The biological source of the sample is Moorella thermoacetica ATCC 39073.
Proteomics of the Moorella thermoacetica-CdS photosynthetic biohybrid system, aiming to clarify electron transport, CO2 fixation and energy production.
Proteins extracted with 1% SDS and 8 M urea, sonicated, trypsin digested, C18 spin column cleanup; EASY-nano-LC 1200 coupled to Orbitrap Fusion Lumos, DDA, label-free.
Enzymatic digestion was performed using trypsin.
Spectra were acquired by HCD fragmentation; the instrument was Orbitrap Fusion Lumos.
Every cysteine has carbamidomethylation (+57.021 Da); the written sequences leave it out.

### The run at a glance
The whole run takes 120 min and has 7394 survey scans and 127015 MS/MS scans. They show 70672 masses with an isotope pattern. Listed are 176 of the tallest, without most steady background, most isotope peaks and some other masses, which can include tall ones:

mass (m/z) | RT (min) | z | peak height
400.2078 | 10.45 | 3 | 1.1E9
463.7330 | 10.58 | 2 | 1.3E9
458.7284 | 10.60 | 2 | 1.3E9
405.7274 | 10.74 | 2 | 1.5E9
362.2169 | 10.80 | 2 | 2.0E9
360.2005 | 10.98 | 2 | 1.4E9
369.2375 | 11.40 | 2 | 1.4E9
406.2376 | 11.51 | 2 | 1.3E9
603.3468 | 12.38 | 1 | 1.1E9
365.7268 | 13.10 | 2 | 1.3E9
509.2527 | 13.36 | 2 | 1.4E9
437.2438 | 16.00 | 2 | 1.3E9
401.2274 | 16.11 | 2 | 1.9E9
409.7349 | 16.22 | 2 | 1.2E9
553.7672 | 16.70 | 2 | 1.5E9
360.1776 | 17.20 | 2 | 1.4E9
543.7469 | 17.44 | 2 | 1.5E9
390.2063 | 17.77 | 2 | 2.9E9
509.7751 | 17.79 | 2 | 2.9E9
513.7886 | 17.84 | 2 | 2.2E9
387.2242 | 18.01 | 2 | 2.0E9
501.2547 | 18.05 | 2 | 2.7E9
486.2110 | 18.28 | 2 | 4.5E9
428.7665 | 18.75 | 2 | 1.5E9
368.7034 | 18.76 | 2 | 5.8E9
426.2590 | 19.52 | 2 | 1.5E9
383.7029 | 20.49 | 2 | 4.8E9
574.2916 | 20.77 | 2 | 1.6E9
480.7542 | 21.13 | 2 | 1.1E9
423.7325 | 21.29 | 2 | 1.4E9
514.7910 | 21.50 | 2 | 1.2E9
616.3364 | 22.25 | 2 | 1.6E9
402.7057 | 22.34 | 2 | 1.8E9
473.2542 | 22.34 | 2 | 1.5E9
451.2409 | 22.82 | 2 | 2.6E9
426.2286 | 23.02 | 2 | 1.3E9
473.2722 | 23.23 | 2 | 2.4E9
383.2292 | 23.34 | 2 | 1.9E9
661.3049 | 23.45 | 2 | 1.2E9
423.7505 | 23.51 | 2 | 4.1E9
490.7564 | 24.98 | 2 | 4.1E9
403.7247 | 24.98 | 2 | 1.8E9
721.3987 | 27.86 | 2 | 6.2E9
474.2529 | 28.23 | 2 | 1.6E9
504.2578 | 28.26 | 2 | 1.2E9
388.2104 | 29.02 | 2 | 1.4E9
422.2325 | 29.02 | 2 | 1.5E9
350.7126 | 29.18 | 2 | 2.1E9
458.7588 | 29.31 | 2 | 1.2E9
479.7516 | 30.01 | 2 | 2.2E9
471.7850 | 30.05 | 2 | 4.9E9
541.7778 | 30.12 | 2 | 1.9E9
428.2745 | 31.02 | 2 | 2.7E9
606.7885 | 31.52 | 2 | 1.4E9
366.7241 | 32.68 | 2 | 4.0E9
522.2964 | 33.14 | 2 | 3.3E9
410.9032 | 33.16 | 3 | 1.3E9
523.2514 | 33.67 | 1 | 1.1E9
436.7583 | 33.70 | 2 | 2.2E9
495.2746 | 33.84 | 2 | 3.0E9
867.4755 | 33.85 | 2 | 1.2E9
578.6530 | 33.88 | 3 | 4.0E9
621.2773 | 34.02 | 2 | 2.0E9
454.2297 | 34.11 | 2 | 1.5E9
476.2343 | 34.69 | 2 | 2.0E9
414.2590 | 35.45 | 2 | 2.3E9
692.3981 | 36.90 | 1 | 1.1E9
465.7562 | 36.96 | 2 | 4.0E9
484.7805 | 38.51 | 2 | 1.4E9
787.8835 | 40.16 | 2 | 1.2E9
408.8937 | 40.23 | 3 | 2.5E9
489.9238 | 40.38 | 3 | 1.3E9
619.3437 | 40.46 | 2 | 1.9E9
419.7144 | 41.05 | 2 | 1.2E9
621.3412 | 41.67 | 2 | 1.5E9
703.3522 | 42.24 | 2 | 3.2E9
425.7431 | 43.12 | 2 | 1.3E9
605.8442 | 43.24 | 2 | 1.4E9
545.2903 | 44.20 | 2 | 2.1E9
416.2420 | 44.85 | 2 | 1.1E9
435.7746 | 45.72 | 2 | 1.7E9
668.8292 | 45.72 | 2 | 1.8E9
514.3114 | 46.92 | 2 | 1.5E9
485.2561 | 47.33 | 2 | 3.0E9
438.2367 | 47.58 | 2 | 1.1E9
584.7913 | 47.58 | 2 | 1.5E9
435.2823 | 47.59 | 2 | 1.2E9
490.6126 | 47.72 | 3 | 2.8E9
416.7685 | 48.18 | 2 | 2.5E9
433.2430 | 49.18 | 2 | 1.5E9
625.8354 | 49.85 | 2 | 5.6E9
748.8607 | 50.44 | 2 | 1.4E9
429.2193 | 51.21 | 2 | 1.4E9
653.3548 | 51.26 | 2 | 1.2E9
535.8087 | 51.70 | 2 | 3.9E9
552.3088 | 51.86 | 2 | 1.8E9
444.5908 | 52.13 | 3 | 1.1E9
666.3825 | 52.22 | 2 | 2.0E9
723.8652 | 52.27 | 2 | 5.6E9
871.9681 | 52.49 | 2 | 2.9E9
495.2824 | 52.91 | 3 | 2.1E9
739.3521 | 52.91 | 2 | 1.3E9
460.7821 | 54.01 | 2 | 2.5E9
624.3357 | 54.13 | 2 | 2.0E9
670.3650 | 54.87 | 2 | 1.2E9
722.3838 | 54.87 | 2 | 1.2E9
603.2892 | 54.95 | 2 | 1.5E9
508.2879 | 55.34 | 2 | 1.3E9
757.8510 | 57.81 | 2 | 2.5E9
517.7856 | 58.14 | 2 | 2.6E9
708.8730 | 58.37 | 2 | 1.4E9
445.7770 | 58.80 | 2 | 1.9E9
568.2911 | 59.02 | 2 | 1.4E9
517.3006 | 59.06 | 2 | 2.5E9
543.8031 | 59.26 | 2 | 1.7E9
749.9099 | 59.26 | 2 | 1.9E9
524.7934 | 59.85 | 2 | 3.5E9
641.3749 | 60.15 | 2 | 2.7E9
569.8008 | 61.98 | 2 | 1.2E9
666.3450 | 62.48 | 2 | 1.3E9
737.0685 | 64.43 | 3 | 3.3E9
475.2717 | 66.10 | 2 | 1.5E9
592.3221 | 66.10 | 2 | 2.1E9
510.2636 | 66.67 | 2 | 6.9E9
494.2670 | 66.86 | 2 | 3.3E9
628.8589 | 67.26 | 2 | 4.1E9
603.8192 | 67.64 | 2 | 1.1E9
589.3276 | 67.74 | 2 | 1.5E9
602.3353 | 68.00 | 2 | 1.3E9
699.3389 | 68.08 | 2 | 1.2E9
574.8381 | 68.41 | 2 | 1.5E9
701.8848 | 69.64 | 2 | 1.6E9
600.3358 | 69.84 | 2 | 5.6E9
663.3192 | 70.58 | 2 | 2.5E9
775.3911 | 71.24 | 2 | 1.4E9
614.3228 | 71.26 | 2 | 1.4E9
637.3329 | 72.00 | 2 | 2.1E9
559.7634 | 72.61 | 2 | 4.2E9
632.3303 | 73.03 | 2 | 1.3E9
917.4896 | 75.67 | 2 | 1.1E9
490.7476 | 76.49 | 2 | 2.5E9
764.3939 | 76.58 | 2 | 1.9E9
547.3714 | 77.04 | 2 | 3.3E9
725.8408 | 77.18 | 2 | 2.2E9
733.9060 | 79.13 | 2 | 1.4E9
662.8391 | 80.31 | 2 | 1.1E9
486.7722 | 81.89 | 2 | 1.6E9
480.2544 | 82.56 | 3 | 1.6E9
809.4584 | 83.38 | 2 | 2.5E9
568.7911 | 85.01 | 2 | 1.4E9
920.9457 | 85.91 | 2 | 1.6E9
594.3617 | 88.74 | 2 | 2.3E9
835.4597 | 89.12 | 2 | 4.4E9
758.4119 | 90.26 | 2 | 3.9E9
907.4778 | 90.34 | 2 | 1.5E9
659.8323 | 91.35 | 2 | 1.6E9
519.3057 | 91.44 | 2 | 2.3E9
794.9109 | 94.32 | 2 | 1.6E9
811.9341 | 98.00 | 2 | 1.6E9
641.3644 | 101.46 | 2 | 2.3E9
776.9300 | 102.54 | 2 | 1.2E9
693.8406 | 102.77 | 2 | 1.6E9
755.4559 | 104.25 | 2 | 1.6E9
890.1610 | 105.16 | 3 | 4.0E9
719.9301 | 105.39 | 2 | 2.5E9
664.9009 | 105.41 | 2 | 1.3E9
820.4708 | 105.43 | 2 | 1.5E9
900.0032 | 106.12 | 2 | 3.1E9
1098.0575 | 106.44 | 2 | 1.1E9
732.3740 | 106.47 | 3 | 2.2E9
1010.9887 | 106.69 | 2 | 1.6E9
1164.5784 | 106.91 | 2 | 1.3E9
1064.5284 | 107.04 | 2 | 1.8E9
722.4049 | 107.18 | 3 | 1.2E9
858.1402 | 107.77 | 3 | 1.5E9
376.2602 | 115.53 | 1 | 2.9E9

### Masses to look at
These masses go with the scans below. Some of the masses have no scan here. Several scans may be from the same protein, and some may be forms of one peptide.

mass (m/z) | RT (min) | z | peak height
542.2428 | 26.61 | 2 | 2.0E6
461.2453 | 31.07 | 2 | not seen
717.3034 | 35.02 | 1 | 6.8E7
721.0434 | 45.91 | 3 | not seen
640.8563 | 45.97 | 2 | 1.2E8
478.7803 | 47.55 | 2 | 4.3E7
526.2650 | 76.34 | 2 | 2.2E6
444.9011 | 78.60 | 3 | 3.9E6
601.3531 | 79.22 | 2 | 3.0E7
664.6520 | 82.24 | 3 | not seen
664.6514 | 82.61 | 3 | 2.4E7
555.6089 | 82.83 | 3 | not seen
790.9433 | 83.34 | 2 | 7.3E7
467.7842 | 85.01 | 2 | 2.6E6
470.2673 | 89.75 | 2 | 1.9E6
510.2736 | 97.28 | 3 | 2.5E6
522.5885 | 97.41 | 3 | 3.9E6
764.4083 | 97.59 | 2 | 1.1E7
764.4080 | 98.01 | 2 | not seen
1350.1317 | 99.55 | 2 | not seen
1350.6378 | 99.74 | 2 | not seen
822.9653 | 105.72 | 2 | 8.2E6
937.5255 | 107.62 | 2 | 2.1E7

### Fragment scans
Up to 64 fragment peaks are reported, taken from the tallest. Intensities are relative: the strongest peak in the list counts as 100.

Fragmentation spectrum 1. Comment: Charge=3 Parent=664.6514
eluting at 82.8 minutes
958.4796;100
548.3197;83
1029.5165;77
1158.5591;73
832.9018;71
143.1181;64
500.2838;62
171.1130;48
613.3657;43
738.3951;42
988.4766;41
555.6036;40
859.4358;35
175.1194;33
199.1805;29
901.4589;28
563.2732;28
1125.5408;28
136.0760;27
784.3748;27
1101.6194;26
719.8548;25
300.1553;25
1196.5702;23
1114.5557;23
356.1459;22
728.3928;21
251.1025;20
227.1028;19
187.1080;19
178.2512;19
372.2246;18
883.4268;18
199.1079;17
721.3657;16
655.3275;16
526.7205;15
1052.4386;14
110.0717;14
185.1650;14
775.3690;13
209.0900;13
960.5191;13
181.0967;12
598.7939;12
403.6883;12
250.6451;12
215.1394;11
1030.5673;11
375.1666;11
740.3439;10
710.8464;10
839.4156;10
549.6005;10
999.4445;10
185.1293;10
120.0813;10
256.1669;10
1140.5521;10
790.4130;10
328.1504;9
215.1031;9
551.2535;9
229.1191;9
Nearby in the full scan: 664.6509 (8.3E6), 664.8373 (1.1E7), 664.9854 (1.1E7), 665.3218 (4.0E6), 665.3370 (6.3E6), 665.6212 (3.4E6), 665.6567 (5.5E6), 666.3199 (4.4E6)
Ions assigned: 832.9018 y14++; 500.2838 y4; 613.3657 y5; 988.4766 y8; 555.6036 y14+++; 859.4358 y7; 175.1194 y1; 563.2732 y9++; 1125.5408 y9; 784.3748 y13++; 719.8548 y12++; 300.1553 a3; 1196.5702 y10; 356.1459 internal PEE; 728.3928 y6; 227.1028 b2; 883.4268 y15++; 199.1079 a2; 655.3275 y11++; 110.0717 immonium H; 775.3690 y13-H2O++; 209.0900 b2-H2O; 598.7939 y10++; 250.6451 y4++; 710.8464 y12-H2O++; 328.1504 b3
Suggested sequence: EPTPEEIAHEMDIPVER (99%)
Likely co-fragmented peptide: IAALGLFDGVPAGK/2 at m/z 664.88, with 185.1293 b2; 256.1669 b3; 372.2246 y4; 790.4130 y8; 960.5191 y10

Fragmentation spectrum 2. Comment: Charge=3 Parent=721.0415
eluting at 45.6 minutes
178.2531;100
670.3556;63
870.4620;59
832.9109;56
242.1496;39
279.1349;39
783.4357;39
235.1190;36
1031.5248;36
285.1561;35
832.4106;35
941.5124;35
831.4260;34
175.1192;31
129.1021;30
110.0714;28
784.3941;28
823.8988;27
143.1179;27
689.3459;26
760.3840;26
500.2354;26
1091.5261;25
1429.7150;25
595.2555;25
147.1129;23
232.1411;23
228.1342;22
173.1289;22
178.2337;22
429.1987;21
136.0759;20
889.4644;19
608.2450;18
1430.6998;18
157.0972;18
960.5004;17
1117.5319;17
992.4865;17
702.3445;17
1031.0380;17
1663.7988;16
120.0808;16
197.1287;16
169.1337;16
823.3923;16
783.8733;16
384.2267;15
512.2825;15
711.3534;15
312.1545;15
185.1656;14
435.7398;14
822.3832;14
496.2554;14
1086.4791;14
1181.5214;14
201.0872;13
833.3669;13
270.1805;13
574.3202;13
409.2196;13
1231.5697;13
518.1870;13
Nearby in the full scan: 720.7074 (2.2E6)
Ions assigned: 670.3556 y6; 870.4620 y8; 832.9109 y16++ isotope; 783.4357 y7; 285.1561 internal GIN; 832.4106 y16++; 941.5124 y9; 129.1021 a2; 110.0714 immonium H; 823.8988 y16-NH3++; 689.3459 b14++; 1429.7150 y14; 147.1129 y1; 157.0972 b2; 1031.0380 y20++; 1663.7988 y16; 823.3923 y16-H2O++; 783.8733 y15++; 384.2267 b4; 512.2825 y4; 435.7398 y8++; 270.1805 b3; 409.2196 internal LGTH
Suggested sequence: VGINLPHSASDQASLGTHIDK at M+1 (90%)

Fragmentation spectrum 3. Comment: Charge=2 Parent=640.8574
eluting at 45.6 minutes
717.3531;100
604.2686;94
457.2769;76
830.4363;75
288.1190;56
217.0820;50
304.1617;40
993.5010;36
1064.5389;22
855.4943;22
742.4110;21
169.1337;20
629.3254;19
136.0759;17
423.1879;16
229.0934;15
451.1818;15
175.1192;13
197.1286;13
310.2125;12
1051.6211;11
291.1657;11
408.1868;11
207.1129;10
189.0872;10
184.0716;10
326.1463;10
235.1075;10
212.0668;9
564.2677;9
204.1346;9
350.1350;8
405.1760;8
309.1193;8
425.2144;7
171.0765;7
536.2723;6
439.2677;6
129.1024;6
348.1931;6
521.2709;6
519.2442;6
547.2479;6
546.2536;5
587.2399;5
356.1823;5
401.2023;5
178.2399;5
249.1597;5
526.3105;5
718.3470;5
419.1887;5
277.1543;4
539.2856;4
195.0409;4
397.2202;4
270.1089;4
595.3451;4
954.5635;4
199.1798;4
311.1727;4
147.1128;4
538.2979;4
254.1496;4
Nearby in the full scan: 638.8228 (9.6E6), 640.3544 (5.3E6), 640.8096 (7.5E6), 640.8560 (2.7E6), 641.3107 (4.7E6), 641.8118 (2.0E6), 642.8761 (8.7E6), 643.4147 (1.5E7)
Ions assigned: 457.2769 y5; 855.4943 y9; 742.4110 y8; 629.3254 y7; 229.0934 b2; 310.2125 internal PVL; 1051.6211 y11; 408.1868 b4-NH3; 326.1463 b3; 212.0668 b2-NH3; 204.1346 y2; 309.1193 b3-NH3; 425.2144 b4; 129.1024 y1-H2O; 521.2709 b5-NH3; 526.3105 y11++; 397.2202 a4; 270.1089 internal GDP; 595.3451 internal PVLIGD; 954.5635 y10; 311.1727 internal NPV; 147.1128 y1; 538.2979 b5; 254.1496 internal PGV
Suggested sequence: NNPVLIGDPGVGK at M+1 (90%)
Likely co-fragmented peptide: TDAYLLGQDER/2 at m/z 640.81, with 175.1192 y1; 217.0820 b2; 288.1190 b3; 304.1617 y2; 419.1887 y3; 451.1818 b4; 547.2479 y4; 564.2677 b5; 604.2686 y5; 717.3531 y6; 830.4363 y7; 993.5010 y8; 1064.5389 y9

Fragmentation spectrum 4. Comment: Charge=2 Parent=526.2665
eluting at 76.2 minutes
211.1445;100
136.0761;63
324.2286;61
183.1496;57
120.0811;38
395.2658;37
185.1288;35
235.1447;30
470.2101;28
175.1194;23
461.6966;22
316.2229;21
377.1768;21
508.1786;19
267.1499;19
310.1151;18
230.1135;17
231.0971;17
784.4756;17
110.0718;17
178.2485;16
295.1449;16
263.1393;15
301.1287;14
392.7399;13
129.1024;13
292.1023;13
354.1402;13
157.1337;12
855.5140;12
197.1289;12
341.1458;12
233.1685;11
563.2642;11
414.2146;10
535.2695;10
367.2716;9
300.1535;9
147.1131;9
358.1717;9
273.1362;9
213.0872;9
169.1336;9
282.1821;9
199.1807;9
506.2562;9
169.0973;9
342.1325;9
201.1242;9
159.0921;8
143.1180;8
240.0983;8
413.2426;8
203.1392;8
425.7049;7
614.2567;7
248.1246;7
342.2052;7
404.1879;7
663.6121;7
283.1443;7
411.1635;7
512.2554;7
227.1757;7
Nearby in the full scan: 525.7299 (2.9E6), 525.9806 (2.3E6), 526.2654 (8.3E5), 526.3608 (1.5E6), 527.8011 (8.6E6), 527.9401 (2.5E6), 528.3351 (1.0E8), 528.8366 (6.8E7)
Ions assigned: no assignments
Suggested sequence: unassigned

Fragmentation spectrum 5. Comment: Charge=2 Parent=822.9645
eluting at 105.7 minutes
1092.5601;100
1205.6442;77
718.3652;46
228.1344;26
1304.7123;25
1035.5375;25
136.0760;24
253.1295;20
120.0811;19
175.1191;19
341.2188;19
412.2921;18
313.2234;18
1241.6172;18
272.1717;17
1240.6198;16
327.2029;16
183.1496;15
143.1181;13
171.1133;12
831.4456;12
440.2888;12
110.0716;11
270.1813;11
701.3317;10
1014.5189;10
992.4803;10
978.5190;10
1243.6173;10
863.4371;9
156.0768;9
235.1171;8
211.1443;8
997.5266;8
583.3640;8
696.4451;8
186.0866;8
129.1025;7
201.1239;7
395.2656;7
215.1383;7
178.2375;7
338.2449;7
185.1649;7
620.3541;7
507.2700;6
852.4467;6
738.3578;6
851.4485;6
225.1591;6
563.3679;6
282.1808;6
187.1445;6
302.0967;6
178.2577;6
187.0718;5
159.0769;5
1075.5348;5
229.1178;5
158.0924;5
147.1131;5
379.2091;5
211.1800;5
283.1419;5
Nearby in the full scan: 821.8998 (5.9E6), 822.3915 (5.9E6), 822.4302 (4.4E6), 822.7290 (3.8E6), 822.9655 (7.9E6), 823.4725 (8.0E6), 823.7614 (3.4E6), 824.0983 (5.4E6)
Ions assigned: 1092.5601 y10; 1205.6442 y11; 718.3652 y6; 228.1344 b3; 1304.7123 y12; 1035.5375 y9; 120.0811 immonium F; 175.1191 y1; 341.2188 b4; 412.2921 a5; 313.2234 a4; 327.2029 internal VIGG; 183.1496 internal IP-CO; 143.1181 a2; 171.1133 b2; 831.4456 y7; 440.2888 b5; 270.1813 internal GLV; 701.3317 y6-NH3; 978.5190 y8; 211.1443 internal IP; 186.0866 internal NA; 507.2700 y4; 1075.5348 y10-NH3; 158.0924 y1-NH3; 283.1419 internal PNA
Suggested sequence: GIGLVIGGFIPNAFNR (99%)

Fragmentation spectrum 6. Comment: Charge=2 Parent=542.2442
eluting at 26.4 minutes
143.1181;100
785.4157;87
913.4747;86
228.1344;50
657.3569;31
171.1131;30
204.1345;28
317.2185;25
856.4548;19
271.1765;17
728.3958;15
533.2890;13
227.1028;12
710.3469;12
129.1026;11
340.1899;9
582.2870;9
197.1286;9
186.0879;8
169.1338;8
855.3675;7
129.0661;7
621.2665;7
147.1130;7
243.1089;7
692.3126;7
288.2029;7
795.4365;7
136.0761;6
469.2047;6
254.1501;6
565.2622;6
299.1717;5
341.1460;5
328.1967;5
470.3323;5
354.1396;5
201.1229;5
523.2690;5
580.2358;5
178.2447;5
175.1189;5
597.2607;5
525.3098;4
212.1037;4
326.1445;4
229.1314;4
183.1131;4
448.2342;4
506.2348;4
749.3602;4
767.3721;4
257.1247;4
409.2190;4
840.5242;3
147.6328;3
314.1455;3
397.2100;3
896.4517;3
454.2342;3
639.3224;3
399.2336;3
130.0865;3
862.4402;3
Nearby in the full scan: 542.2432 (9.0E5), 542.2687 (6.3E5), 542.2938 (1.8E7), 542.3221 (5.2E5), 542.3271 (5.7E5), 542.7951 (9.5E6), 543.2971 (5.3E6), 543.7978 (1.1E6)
Ions assigned: 855.3675 y7; 621.2665 y5; 692.3126 y6; 136.0761 immonium Y; 469.2047 y8-NH3++; 201.1229 a2; 175.1189 y1
Suggested sequence: EVYAGEMER (55%); another sequence or form (45%)
Likely co-fragmented peptide: GLGAGANPEIGK/2 at m/z 542.29, with 147.1130 y1; 171.1131 b2; 204.1345 y2; 228.1344 b3; 299.1717 b4; 317.2185 y3; 657.3569 y6; 728.3958 y7; 767.3721 b9; 785.4157 y8; 856.4548 y9; 913.4747 y10

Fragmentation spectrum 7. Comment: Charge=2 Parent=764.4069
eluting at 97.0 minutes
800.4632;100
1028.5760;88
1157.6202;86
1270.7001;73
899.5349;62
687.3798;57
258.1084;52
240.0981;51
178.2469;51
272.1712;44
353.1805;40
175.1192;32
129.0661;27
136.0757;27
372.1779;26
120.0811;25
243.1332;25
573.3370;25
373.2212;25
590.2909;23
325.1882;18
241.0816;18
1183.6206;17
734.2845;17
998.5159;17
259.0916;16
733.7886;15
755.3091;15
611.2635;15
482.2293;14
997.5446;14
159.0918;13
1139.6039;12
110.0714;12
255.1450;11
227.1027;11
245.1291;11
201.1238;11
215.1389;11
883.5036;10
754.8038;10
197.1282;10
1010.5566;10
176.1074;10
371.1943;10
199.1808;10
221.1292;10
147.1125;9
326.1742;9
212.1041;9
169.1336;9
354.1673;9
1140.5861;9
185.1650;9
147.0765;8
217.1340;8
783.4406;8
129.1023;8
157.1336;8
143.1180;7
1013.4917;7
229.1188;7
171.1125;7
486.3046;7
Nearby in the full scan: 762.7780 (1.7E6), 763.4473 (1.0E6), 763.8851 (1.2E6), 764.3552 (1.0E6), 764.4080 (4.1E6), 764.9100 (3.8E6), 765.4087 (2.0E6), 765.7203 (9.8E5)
Ions assigned: 800.4632 y7; 1028.5760 y9; 1157.6202 y10; 1270.7001 y11; 899.5349 y8; 687.3798 y6; 258.1084 b2; 240.0981 b2-H2O; 272.1712 y2; 353.1805 b3-H2O; 175.1192 y1; 372.1779 internal LEE; 243.1332 internal LE; 573.3370 y5; 373.2212 y3; 241.0816 b2-NH3; 259.0916 internal EE; 611.2635 b5-H2O; 482.2293 b4-H2O; 1139.6039 y10-H2O; 255.1450 y2-NH3; 201.1238 internal SL; 215.1389 internal LT; 197.1282 internal LT-H2O; 1010.5566 y9-H2O; 371.1943 b3; 354.1673 b3-NH3; 1140.5861 y10-NH3; 783.4406 y7-NH3; 229.1188 internal EV; 486.3046 y4
Suggested sequence: EQLEEVLNSLTPR (99%)

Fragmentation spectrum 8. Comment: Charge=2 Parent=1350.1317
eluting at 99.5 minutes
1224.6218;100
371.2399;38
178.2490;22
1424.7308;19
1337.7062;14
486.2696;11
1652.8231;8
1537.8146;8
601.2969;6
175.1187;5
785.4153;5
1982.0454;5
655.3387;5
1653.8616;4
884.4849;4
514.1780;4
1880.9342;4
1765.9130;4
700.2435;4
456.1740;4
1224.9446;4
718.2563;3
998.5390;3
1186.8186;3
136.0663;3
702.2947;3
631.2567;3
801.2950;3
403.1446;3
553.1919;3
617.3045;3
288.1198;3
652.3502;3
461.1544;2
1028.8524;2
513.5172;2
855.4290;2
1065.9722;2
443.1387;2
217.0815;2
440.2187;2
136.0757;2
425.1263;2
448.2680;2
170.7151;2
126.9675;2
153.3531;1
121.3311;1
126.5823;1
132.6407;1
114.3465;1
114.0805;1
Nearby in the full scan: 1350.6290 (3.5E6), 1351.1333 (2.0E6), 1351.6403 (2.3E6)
Ions assigned: 1224.6218 y11; 371.2399 y3; 1424.7308 y13; 1337.7062 y12; 486.2696 y4; 1652.8231 y15; 1537.8146 y14; 601.2969 y5; 175.1187 y1; 785.4153 y7; 1982.0454 y18; 884.4849 y8; 514.1780 b5-H2O; 1880.9342 y17; 1765.9130 y16; 700.2435 b7-H2O; 718.2563 b7; 998.5390 y9; 801.2950 b8-H2O; 403.1446 internal DSEA; 288.1198 internal SEA; 461.1544 b4; 443.1387 b4-H2O; 217.0815 a2
Suggested sequence: EDSEAGETDLDLSIPENVAIDDPVR (99%)

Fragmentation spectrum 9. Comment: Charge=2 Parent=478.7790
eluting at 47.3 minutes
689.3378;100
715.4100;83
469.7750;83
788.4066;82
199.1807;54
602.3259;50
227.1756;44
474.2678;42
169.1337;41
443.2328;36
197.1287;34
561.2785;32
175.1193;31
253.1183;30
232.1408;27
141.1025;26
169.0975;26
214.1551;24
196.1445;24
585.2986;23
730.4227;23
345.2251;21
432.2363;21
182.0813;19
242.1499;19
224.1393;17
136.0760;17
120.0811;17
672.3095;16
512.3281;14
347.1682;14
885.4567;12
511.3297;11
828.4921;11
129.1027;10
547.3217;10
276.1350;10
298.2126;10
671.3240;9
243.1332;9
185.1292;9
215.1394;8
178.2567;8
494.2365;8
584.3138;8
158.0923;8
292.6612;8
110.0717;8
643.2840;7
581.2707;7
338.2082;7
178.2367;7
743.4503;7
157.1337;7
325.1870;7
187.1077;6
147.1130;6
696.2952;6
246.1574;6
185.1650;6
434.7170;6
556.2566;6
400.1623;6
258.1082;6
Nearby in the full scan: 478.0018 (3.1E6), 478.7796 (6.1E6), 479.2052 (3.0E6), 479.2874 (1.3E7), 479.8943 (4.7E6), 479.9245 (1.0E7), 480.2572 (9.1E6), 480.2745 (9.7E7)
Ions assigned: 715.4100 y6; 469.7750 prec-H2O++; 602.3259 y5; 474.2678 y4; 175.1193 y1; 232.1408 y2; 214.1551 a2; 585.2986 y5-NH3; 345.2251 y3; 242.1499 b2; 224.1393 b2-H2O; 828.4921 y7; 584.3138 y5-H2O; 158.0923 y1-NH3; 292.6612 y5-H2O++; 338.2082 b3-NH3
Suggested sequence: QLLQELGR (99%)
Likely co-fragmented peptide: DFHGVSPNSFDGR/3 at m/z 478.89, with 347.1682 y3; 400.1623 b3; 494.2365 y4; 581.2707 y5; 643.2840 b6

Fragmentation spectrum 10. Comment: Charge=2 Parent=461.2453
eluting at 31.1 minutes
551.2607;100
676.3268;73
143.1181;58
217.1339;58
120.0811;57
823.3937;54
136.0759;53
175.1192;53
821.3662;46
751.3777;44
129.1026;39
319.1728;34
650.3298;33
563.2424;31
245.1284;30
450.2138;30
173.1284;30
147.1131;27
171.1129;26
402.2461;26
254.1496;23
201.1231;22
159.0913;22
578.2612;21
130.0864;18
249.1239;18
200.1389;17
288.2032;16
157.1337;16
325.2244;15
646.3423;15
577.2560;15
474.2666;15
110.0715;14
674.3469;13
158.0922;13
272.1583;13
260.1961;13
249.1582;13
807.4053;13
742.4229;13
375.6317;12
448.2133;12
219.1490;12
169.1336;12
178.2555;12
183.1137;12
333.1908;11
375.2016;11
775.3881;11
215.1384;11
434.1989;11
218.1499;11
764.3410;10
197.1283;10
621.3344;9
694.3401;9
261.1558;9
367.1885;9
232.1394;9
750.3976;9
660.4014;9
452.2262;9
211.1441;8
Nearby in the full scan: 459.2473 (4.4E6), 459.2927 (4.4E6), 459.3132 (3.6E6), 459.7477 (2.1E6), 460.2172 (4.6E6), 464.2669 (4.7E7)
Ions assigned: 551.2607 y5; 143.1181 a2; 175.1192 y1; 751.3777 y7; 650.3298 y6; 450.2138 y4; 171.1129 b2; 254.1496 b3-H2O; 158.0922 y1-NH3; 272.1583 b3; 367.1885 y7-H2O++
Suggested sequence: GLTVTGMSR (99%)

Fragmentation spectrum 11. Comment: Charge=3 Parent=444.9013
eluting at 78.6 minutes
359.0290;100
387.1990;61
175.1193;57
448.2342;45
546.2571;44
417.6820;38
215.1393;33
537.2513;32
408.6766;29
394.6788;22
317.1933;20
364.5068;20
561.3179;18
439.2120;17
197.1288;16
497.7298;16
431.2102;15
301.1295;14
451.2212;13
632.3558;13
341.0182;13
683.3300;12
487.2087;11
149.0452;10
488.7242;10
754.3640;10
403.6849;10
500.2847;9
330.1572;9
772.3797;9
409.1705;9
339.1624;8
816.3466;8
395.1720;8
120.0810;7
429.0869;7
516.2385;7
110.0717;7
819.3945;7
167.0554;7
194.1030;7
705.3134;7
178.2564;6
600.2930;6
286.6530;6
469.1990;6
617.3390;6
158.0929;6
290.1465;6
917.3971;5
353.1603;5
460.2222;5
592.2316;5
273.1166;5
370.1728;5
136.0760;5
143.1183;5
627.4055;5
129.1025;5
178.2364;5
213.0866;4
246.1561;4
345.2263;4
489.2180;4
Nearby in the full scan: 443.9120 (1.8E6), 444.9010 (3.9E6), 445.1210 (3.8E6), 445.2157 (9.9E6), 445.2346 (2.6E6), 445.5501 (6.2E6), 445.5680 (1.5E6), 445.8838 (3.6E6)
Ions assigned: 175.1193 y1; 448.2342 y4; 317.1933 y3; 561.3179 y5; 431.2102 y4-NH3; 301.1295 b2; 632.3558 y6; 683.3300 b5-H2O; 487.2087 b3; 754.3640 b6-H2O; 772.3797 b6; 110.0717 immonium H; 600.2930 b4; 469.1990 b3-H2O; 158.0929 y1-NH3; 136.0760 immonium Y; 246.1561 y2
Suggested sequence: HYWLTAIMAAR (99%)

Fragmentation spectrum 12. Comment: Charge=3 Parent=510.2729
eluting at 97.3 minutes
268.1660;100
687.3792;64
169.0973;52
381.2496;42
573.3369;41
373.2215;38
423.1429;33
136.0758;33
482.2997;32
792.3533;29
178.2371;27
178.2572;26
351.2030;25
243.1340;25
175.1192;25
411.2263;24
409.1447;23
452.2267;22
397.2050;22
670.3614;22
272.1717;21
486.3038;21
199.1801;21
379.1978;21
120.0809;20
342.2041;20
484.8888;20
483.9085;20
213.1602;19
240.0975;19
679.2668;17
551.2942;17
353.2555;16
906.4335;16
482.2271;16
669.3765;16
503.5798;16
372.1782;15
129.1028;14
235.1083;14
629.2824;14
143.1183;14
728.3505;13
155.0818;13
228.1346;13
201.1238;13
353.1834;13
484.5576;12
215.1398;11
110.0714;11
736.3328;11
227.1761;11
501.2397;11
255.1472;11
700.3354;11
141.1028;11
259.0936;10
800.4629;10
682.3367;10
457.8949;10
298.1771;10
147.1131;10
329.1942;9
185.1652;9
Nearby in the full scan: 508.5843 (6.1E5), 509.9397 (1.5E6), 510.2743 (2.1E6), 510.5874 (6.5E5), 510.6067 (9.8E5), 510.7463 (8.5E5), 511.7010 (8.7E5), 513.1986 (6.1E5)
Ions assigned: 687.3792 y6; 573.3369 y5; 373.2215 y3; 175.1192 y1; 272.1717 y2; 486.3038 y4; 342.2041 internal EVL; 240.0975 b2-H2O; 482.2271 b4-H2O; 372.1782 internal LEE; 629.2824 b5; 728.3505 b6; 353.1834 b3-H2O; 255.1472 y2-NH3; 800.4629 y7
Suggested sequence: EQLEEVLNSLTPR at M+1 (99%)

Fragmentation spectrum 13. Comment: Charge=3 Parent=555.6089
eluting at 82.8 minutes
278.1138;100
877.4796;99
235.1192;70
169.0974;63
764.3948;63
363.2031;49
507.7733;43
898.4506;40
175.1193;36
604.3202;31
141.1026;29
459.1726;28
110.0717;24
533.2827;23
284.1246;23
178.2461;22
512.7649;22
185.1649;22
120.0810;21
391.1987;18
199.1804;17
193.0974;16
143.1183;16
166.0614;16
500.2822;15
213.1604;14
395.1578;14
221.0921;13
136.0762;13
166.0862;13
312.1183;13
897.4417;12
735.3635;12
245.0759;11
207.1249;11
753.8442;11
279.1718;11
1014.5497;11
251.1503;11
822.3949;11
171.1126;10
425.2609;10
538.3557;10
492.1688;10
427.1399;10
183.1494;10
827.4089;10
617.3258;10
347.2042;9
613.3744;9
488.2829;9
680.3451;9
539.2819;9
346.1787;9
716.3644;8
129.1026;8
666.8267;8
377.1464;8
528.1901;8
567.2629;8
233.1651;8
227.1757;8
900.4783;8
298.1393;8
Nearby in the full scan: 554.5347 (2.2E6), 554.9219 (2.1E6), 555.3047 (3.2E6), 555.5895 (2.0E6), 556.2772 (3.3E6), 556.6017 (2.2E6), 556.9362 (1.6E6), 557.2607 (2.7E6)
Ions assigned: 175.1193 y1; 110.0717 immonium H; 500.2822 y4; 613.3744 y5
Suggested sequence: PEEIAHEMDIPVER (25%); another sequence or form (75%)

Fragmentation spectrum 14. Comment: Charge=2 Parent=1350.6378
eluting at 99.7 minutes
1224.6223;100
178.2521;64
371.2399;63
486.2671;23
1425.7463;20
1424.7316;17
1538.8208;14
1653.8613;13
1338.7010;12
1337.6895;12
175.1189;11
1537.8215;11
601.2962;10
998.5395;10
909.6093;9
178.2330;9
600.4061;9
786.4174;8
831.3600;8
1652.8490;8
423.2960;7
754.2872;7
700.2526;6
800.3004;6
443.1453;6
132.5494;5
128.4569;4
Ions assigned: 1224.6223 y11; 371.2399 y3; 486.2671 y4; 1425.7463 y13 isotope; 1424.7316 y13; 1538.8208 y14 isotope; 1653.8613 y15 isotope; 175.1189 y1; 1537.8215 y14; 601.2962 y5; 1652.8490 y15; 443.1453 b4-H2O
Suggested sequence: EDSEAGETDLDLSIPENVAIDDPVR at M+1 (90%)

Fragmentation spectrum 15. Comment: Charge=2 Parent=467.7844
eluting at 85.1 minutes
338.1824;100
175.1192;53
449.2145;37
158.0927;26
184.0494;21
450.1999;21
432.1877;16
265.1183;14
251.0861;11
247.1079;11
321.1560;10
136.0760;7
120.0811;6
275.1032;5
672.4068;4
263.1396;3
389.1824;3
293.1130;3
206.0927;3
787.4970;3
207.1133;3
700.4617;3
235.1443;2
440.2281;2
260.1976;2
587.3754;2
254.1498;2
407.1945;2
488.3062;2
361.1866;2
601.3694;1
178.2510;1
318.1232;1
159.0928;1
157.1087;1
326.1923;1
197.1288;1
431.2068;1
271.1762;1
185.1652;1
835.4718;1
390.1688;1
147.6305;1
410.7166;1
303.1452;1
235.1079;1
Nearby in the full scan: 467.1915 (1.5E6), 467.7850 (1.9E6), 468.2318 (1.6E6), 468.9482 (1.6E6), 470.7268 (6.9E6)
Ions assigned: 120.0811 immonium F; 787.4970 y7; 207.1133 a2; 700.4617 y6; 260.1976 y2; 587.3754 y5; 488.3062 y4; 235.1079 b2
Suggested sequence: FSLVLDLK (90%)

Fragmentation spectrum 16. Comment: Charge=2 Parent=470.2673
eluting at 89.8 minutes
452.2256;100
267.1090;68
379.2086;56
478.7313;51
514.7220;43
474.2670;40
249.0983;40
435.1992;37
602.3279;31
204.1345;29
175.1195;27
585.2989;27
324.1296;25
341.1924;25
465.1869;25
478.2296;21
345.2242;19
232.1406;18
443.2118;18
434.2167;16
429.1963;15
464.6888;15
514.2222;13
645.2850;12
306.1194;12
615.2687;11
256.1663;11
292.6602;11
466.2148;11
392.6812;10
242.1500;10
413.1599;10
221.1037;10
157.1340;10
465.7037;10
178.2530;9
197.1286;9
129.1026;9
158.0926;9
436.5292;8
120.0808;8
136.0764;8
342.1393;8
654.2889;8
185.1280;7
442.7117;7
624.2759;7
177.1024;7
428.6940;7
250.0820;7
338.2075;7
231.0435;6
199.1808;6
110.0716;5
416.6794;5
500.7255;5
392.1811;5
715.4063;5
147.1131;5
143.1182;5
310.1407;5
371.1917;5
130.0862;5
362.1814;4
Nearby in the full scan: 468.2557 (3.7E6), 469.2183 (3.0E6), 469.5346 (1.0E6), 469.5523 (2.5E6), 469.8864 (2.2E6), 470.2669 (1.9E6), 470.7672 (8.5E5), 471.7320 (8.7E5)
Against scan 9, the neutral mass is about 17.02 Da lighter. Shared peaks include that scan's y1, y2, y3, y4, y5 and y6.
Ions assigned: 474.2670 y4; 602.3279 y5; 175.1195 y1; 585.2989 y5-NH3; 345.2242 y3; 232.1406 y2; 292.6602 y5-H2O++; 197.1286 a2; 158.0926 y1-NH3; 338.2075 b3; 715.4063 y6
Suggested sequence: [-17.0265]-QLLQELGR (99%)

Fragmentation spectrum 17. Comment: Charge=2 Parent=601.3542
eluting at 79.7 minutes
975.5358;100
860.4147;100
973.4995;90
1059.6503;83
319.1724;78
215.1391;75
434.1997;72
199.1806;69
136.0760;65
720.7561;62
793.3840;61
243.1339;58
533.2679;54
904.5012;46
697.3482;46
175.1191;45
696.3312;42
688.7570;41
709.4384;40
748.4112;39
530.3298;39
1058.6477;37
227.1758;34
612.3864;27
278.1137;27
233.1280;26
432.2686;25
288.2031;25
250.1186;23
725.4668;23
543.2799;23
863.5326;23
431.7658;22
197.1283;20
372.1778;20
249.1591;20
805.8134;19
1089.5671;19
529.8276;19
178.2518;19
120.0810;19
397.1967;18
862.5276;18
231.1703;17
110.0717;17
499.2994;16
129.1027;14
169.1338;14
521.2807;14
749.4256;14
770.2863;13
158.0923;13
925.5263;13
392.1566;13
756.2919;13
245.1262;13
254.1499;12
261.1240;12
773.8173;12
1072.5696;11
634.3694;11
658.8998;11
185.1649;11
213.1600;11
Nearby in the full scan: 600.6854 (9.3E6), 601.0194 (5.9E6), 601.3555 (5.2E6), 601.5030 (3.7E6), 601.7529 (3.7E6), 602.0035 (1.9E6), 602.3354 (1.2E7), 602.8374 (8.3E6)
Ions assigned: 975.5358 y9; 199.1806 a2; 904.5012 y8; 175.1191 y1; 748.4112 y6; 227.1758 b2; 120.0810 immonium F; 521.2807 y4; 158.0923 y1-NH3; 634.3694 y5
Suggested sequence: LLAGVNLQAFR (99%)
Likely co-fragmented peptide: LEELTGVPVHLIAVGPR/3 at m/z 600.68, with 243.1339 b2; 372.1778 b3; 499.2994 y5; 612.3864 y6; 725.4668 y7; 862.5276 y8; 1058.6477 y10

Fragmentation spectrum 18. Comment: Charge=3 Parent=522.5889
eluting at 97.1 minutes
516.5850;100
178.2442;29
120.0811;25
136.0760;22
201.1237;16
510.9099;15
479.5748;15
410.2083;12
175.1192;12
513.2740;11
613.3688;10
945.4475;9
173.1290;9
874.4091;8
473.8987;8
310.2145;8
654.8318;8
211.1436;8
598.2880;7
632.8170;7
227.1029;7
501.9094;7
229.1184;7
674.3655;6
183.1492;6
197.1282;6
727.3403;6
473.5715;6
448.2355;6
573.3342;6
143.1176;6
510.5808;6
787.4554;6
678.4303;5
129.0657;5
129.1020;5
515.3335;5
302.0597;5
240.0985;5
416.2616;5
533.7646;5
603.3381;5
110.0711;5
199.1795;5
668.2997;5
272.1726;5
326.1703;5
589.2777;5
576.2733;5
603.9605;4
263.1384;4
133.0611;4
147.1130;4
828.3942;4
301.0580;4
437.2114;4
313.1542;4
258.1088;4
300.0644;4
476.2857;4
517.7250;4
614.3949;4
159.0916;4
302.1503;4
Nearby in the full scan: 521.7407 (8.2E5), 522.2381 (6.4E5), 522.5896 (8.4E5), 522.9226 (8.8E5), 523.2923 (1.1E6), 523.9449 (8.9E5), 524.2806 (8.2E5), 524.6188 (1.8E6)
Ions assigned: 516.5850 prec-H2O+++; 479.5748 y12+++; 175.1192 y1; 654.8318 y11++; 598.2880 y10++; 573.3342 y5; 240.0985 b2-H2O; 533.7646 y9++; 272.1726 y2; 589.2777 y10-H2O++; 258.1088 b2
Suggested sequence: EQLEEVLNSLTPR plus a calcium ion in place of two protons (+37.947 Da), site not determined (35%); another sequence or form (65%)

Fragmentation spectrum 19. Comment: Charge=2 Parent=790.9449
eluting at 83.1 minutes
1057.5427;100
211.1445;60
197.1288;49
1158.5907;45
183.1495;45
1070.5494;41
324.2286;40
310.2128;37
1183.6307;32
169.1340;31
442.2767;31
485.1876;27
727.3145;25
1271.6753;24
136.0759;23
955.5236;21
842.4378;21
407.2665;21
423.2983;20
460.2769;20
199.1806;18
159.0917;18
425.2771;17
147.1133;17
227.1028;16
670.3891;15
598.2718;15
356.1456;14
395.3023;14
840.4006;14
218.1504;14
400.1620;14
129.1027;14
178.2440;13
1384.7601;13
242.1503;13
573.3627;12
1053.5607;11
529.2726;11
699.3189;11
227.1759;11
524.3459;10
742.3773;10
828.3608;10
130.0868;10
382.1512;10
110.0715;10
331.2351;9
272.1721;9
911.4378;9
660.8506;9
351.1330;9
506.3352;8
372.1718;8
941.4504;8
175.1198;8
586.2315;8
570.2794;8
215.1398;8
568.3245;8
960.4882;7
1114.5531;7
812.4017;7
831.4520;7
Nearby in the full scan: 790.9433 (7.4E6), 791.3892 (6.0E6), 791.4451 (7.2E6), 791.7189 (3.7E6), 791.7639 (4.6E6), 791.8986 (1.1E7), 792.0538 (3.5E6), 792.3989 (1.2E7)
Ions assigned: 1057.5427 y9; 197.1288 b2; 1158.5907 y10; 324.2286 internal PLL; 310.2128 b3; 169.1340 a2; 485.1876 internal PEEE; 727.3145 internal PEEEIE; 1271.6753 y11; 423.2983 b4; 460.2769 y4; 425.2771 internal PLLT; 147.1133 y1; 598.2718 internal PEEEI; 356.1456 internal PEE; 395.3023 a4; 218.1504 y2; 129.1027 y1-H2O; 1384.7601 y12; 573.3627 y5; 529.2726 y9++; 524.3459 b5; 130.0868 y1-NH3; 331.2351 y3; 506.3352 b5-H2O; 960.4882 y8; 831.4520 y7
Suggested sequence: VPLLTPEEEIELAK (99%)

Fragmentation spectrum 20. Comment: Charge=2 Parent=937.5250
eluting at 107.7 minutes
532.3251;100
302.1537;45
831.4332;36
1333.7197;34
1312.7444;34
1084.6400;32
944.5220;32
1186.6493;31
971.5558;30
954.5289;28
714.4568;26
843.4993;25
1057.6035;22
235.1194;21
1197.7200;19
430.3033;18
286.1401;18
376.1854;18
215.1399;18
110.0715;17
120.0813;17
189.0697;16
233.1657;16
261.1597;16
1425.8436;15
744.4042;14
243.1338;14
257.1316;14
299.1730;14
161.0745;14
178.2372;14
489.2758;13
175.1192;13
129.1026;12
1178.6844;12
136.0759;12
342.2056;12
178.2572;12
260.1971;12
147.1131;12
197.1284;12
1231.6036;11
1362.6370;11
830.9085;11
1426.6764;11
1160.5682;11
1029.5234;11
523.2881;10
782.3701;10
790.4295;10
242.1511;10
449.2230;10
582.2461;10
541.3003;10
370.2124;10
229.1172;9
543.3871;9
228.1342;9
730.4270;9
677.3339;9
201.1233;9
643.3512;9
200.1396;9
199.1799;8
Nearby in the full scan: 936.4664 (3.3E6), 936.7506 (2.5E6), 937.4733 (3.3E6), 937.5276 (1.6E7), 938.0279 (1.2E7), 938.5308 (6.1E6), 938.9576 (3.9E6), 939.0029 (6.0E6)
Ions assigned: 302.1537 b3; 1312.7444 y12; 1084.6400 y10; 971.5558 y9; 954.5289 y9-NH3; 714.4568 y7; 843.4993 y8; 1197.7200 y11; 430.3033 y4; 376.1854 internal FLD; 120.0813 immonium F; 189.0697 b2; 1425.8436 y13; 161.0745 a2; 489.2758 internal LFLD; 129.1026 y1-H2O; 342.2056 internal LDL; 260.1971 y2; 147.1131 y1; 449.2230 b4; 543.3871 y5; 677.3339 b6
Suggested sequence: GMLFLDLIQEGNLGLIK (99%)

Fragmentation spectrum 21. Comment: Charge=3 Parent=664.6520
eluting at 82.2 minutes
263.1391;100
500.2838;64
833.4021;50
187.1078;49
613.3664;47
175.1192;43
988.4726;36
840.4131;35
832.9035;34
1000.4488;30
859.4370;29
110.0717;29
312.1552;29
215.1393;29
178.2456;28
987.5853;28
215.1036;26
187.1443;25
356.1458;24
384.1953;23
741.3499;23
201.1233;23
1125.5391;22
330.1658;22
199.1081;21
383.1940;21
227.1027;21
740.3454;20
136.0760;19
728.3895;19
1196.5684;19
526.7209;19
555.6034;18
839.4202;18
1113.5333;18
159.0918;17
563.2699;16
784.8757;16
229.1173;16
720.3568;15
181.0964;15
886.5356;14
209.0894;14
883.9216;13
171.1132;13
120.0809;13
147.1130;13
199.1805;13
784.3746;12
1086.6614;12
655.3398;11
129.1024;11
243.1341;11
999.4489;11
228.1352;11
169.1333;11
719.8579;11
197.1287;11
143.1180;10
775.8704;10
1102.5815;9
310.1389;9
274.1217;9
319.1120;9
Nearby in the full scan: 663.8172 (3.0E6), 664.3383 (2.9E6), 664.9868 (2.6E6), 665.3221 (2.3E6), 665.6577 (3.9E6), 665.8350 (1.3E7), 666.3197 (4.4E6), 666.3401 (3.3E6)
The same precursor as scan 1. Shared peaks include that scan's y9, y9++, y10, y11++, y12++, y13++, y14++ and y14+++.
Ions assigned: 500.2838 y4; 833.4021 y14++ isotope; 613.3664 y5; 175.1192 y1; 988.4726 y8; 832.9035 y14++; 859.4370 y7; 110.0717 immonium H; 356.1458 internal PEE; 1125.5391 y9; 199.1081 a2; 227.1027 b2; 728.3895 y6; 1196.5684 y10; 555.6034 y14+++; 563.2699 y9++; 784.8757 y13++ isotope; 720.3568 y12++ isotope; 209.0894 b2-H2O; 784.3746 y13++; 655.3398 y11++; 719.8579 y12++; 775.8704 y13-NH3++; 310.1389 b3-H2O
Suggested sequence: EPTPEEIAHEMDIPVER (99%)

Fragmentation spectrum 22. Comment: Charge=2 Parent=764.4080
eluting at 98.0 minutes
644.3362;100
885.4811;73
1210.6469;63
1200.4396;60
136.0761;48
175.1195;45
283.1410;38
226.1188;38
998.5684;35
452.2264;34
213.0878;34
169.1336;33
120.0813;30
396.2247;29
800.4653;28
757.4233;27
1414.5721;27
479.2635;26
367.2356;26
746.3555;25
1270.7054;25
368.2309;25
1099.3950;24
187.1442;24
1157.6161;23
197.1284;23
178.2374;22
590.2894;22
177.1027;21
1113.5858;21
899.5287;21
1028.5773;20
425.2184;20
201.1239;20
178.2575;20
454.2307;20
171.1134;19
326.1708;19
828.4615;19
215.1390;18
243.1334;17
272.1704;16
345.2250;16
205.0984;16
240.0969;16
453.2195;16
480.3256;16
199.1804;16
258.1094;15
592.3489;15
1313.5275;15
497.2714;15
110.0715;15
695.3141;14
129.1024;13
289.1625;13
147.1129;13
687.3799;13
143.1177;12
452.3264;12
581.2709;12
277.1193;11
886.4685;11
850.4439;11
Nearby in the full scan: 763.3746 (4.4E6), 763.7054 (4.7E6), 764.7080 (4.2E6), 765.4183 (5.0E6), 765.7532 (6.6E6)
Same precursor as scan 7. Shared peaks include scan 7's y1, y2, y6, y7, y8, y9, y10 and y11.
Ions assigned: 175.1195 y1; 800.4653 y7; 1270.7054 y11; 1157.6161 y10; 899.5287 y8; 1028.5773 y9; 272.1704 y2; 240.0969 b2-H2O; 258.1094 b2; 687.3799 y6
Suggested sequence: EQLEEVLNSLTPR (90%)

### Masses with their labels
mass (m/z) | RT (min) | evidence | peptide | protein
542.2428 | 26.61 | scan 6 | EVYAGEMER (uncertain) | Heme chaperone HemW (Q2RKX7), if the peptide is right
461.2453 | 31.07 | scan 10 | GLTVTGMSR | Putative sulfite reductase-associated electron transfer protein DsrP (Q2RI30)
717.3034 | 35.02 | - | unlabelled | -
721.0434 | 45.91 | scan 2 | VGINLPHSASDQASLGTHIDK at M+1 | NLP/P60 (Q2RGP3)
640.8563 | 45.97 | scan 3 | NNPVLIGDPGVGK at M+1 | ATPases with chaperone activity, ATP-binding subunit (Q2RM39)
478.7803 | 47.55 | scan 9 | QLLQELGR | sigA
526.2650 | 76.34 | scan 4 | unlabelled | -
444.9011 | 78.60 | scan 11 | HYWLTAIMAAR | Putative sulfite reductase-associated electron transfer protein DsrP (Q2RI30)
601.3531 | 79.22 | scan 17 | LLAGVNLQAFR | Heme chaperone HemW (Q2RKX7)
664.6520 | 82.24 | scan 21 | EPTPEEIAHEMDIPVER | sigA
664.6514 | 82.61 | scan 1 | EPTPEEIAHEMDIPVER | sigA
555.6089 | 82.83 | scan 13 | PEEIAHEMDIPVER (only a guess) | sigA, if the peptide is right
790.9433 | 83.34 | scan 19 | VPLLTPEEEIELAK | sigA
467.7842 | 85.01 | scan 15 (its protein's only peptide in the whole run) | FSLVLDLK | murJ (rests on one peptide)
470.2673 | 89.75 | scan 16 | [-17.0265]-QLLQELGR | sigA
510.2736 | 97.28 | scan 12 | EQLEEVLNSLTPR at M+1 | sigA
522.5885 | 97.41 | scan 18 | EQLEEVLNSLTPR + a calcium ion in place of two protons (+37.947 Da) (site open) (only a guess) | sigA, if the peptide is right
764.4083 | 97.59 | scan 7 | EQLEEVLNSLTPR | sigA
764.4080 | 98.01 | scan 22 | EQLEEVLNSLTPR | sigA
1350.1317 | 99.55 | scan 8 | EDSEAGETDLDLSIPENVAIDDPVR | sigA
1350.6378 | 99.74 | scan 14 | EDSEAGETDLDLSIPENVAIDDPVR at M+1 | sigA
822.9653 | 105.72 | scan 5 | GIGLVIGGFIPNAFNR | Putative sulfite reductase-associated electron transfer protein DsrP (Q2RI30)
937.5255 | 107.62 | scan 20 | GMLFLDLIQEGNLGLIK | sigA

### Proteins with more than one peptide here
- Scans 1, 7, 8, 9, 12, 14, 16, 19, 20, 21 and 22: 6 peptides of RNA polymerase sigma factor SigA (sigA, Q2RKT5). These scans cover residues 69-93, 102-115, 147-163, 218-242 and 291-303 of its 361 residues. Scans 13 and 18 may belong here too.
- Scans 5, 10 and 11: 3 peptides of Putative sulfite reductase-associated electron transfer protein DsrP (Moth_1603, Q2RI30). These scans cover residues 37-45, 190-200 and 330-345 of its 385 residues.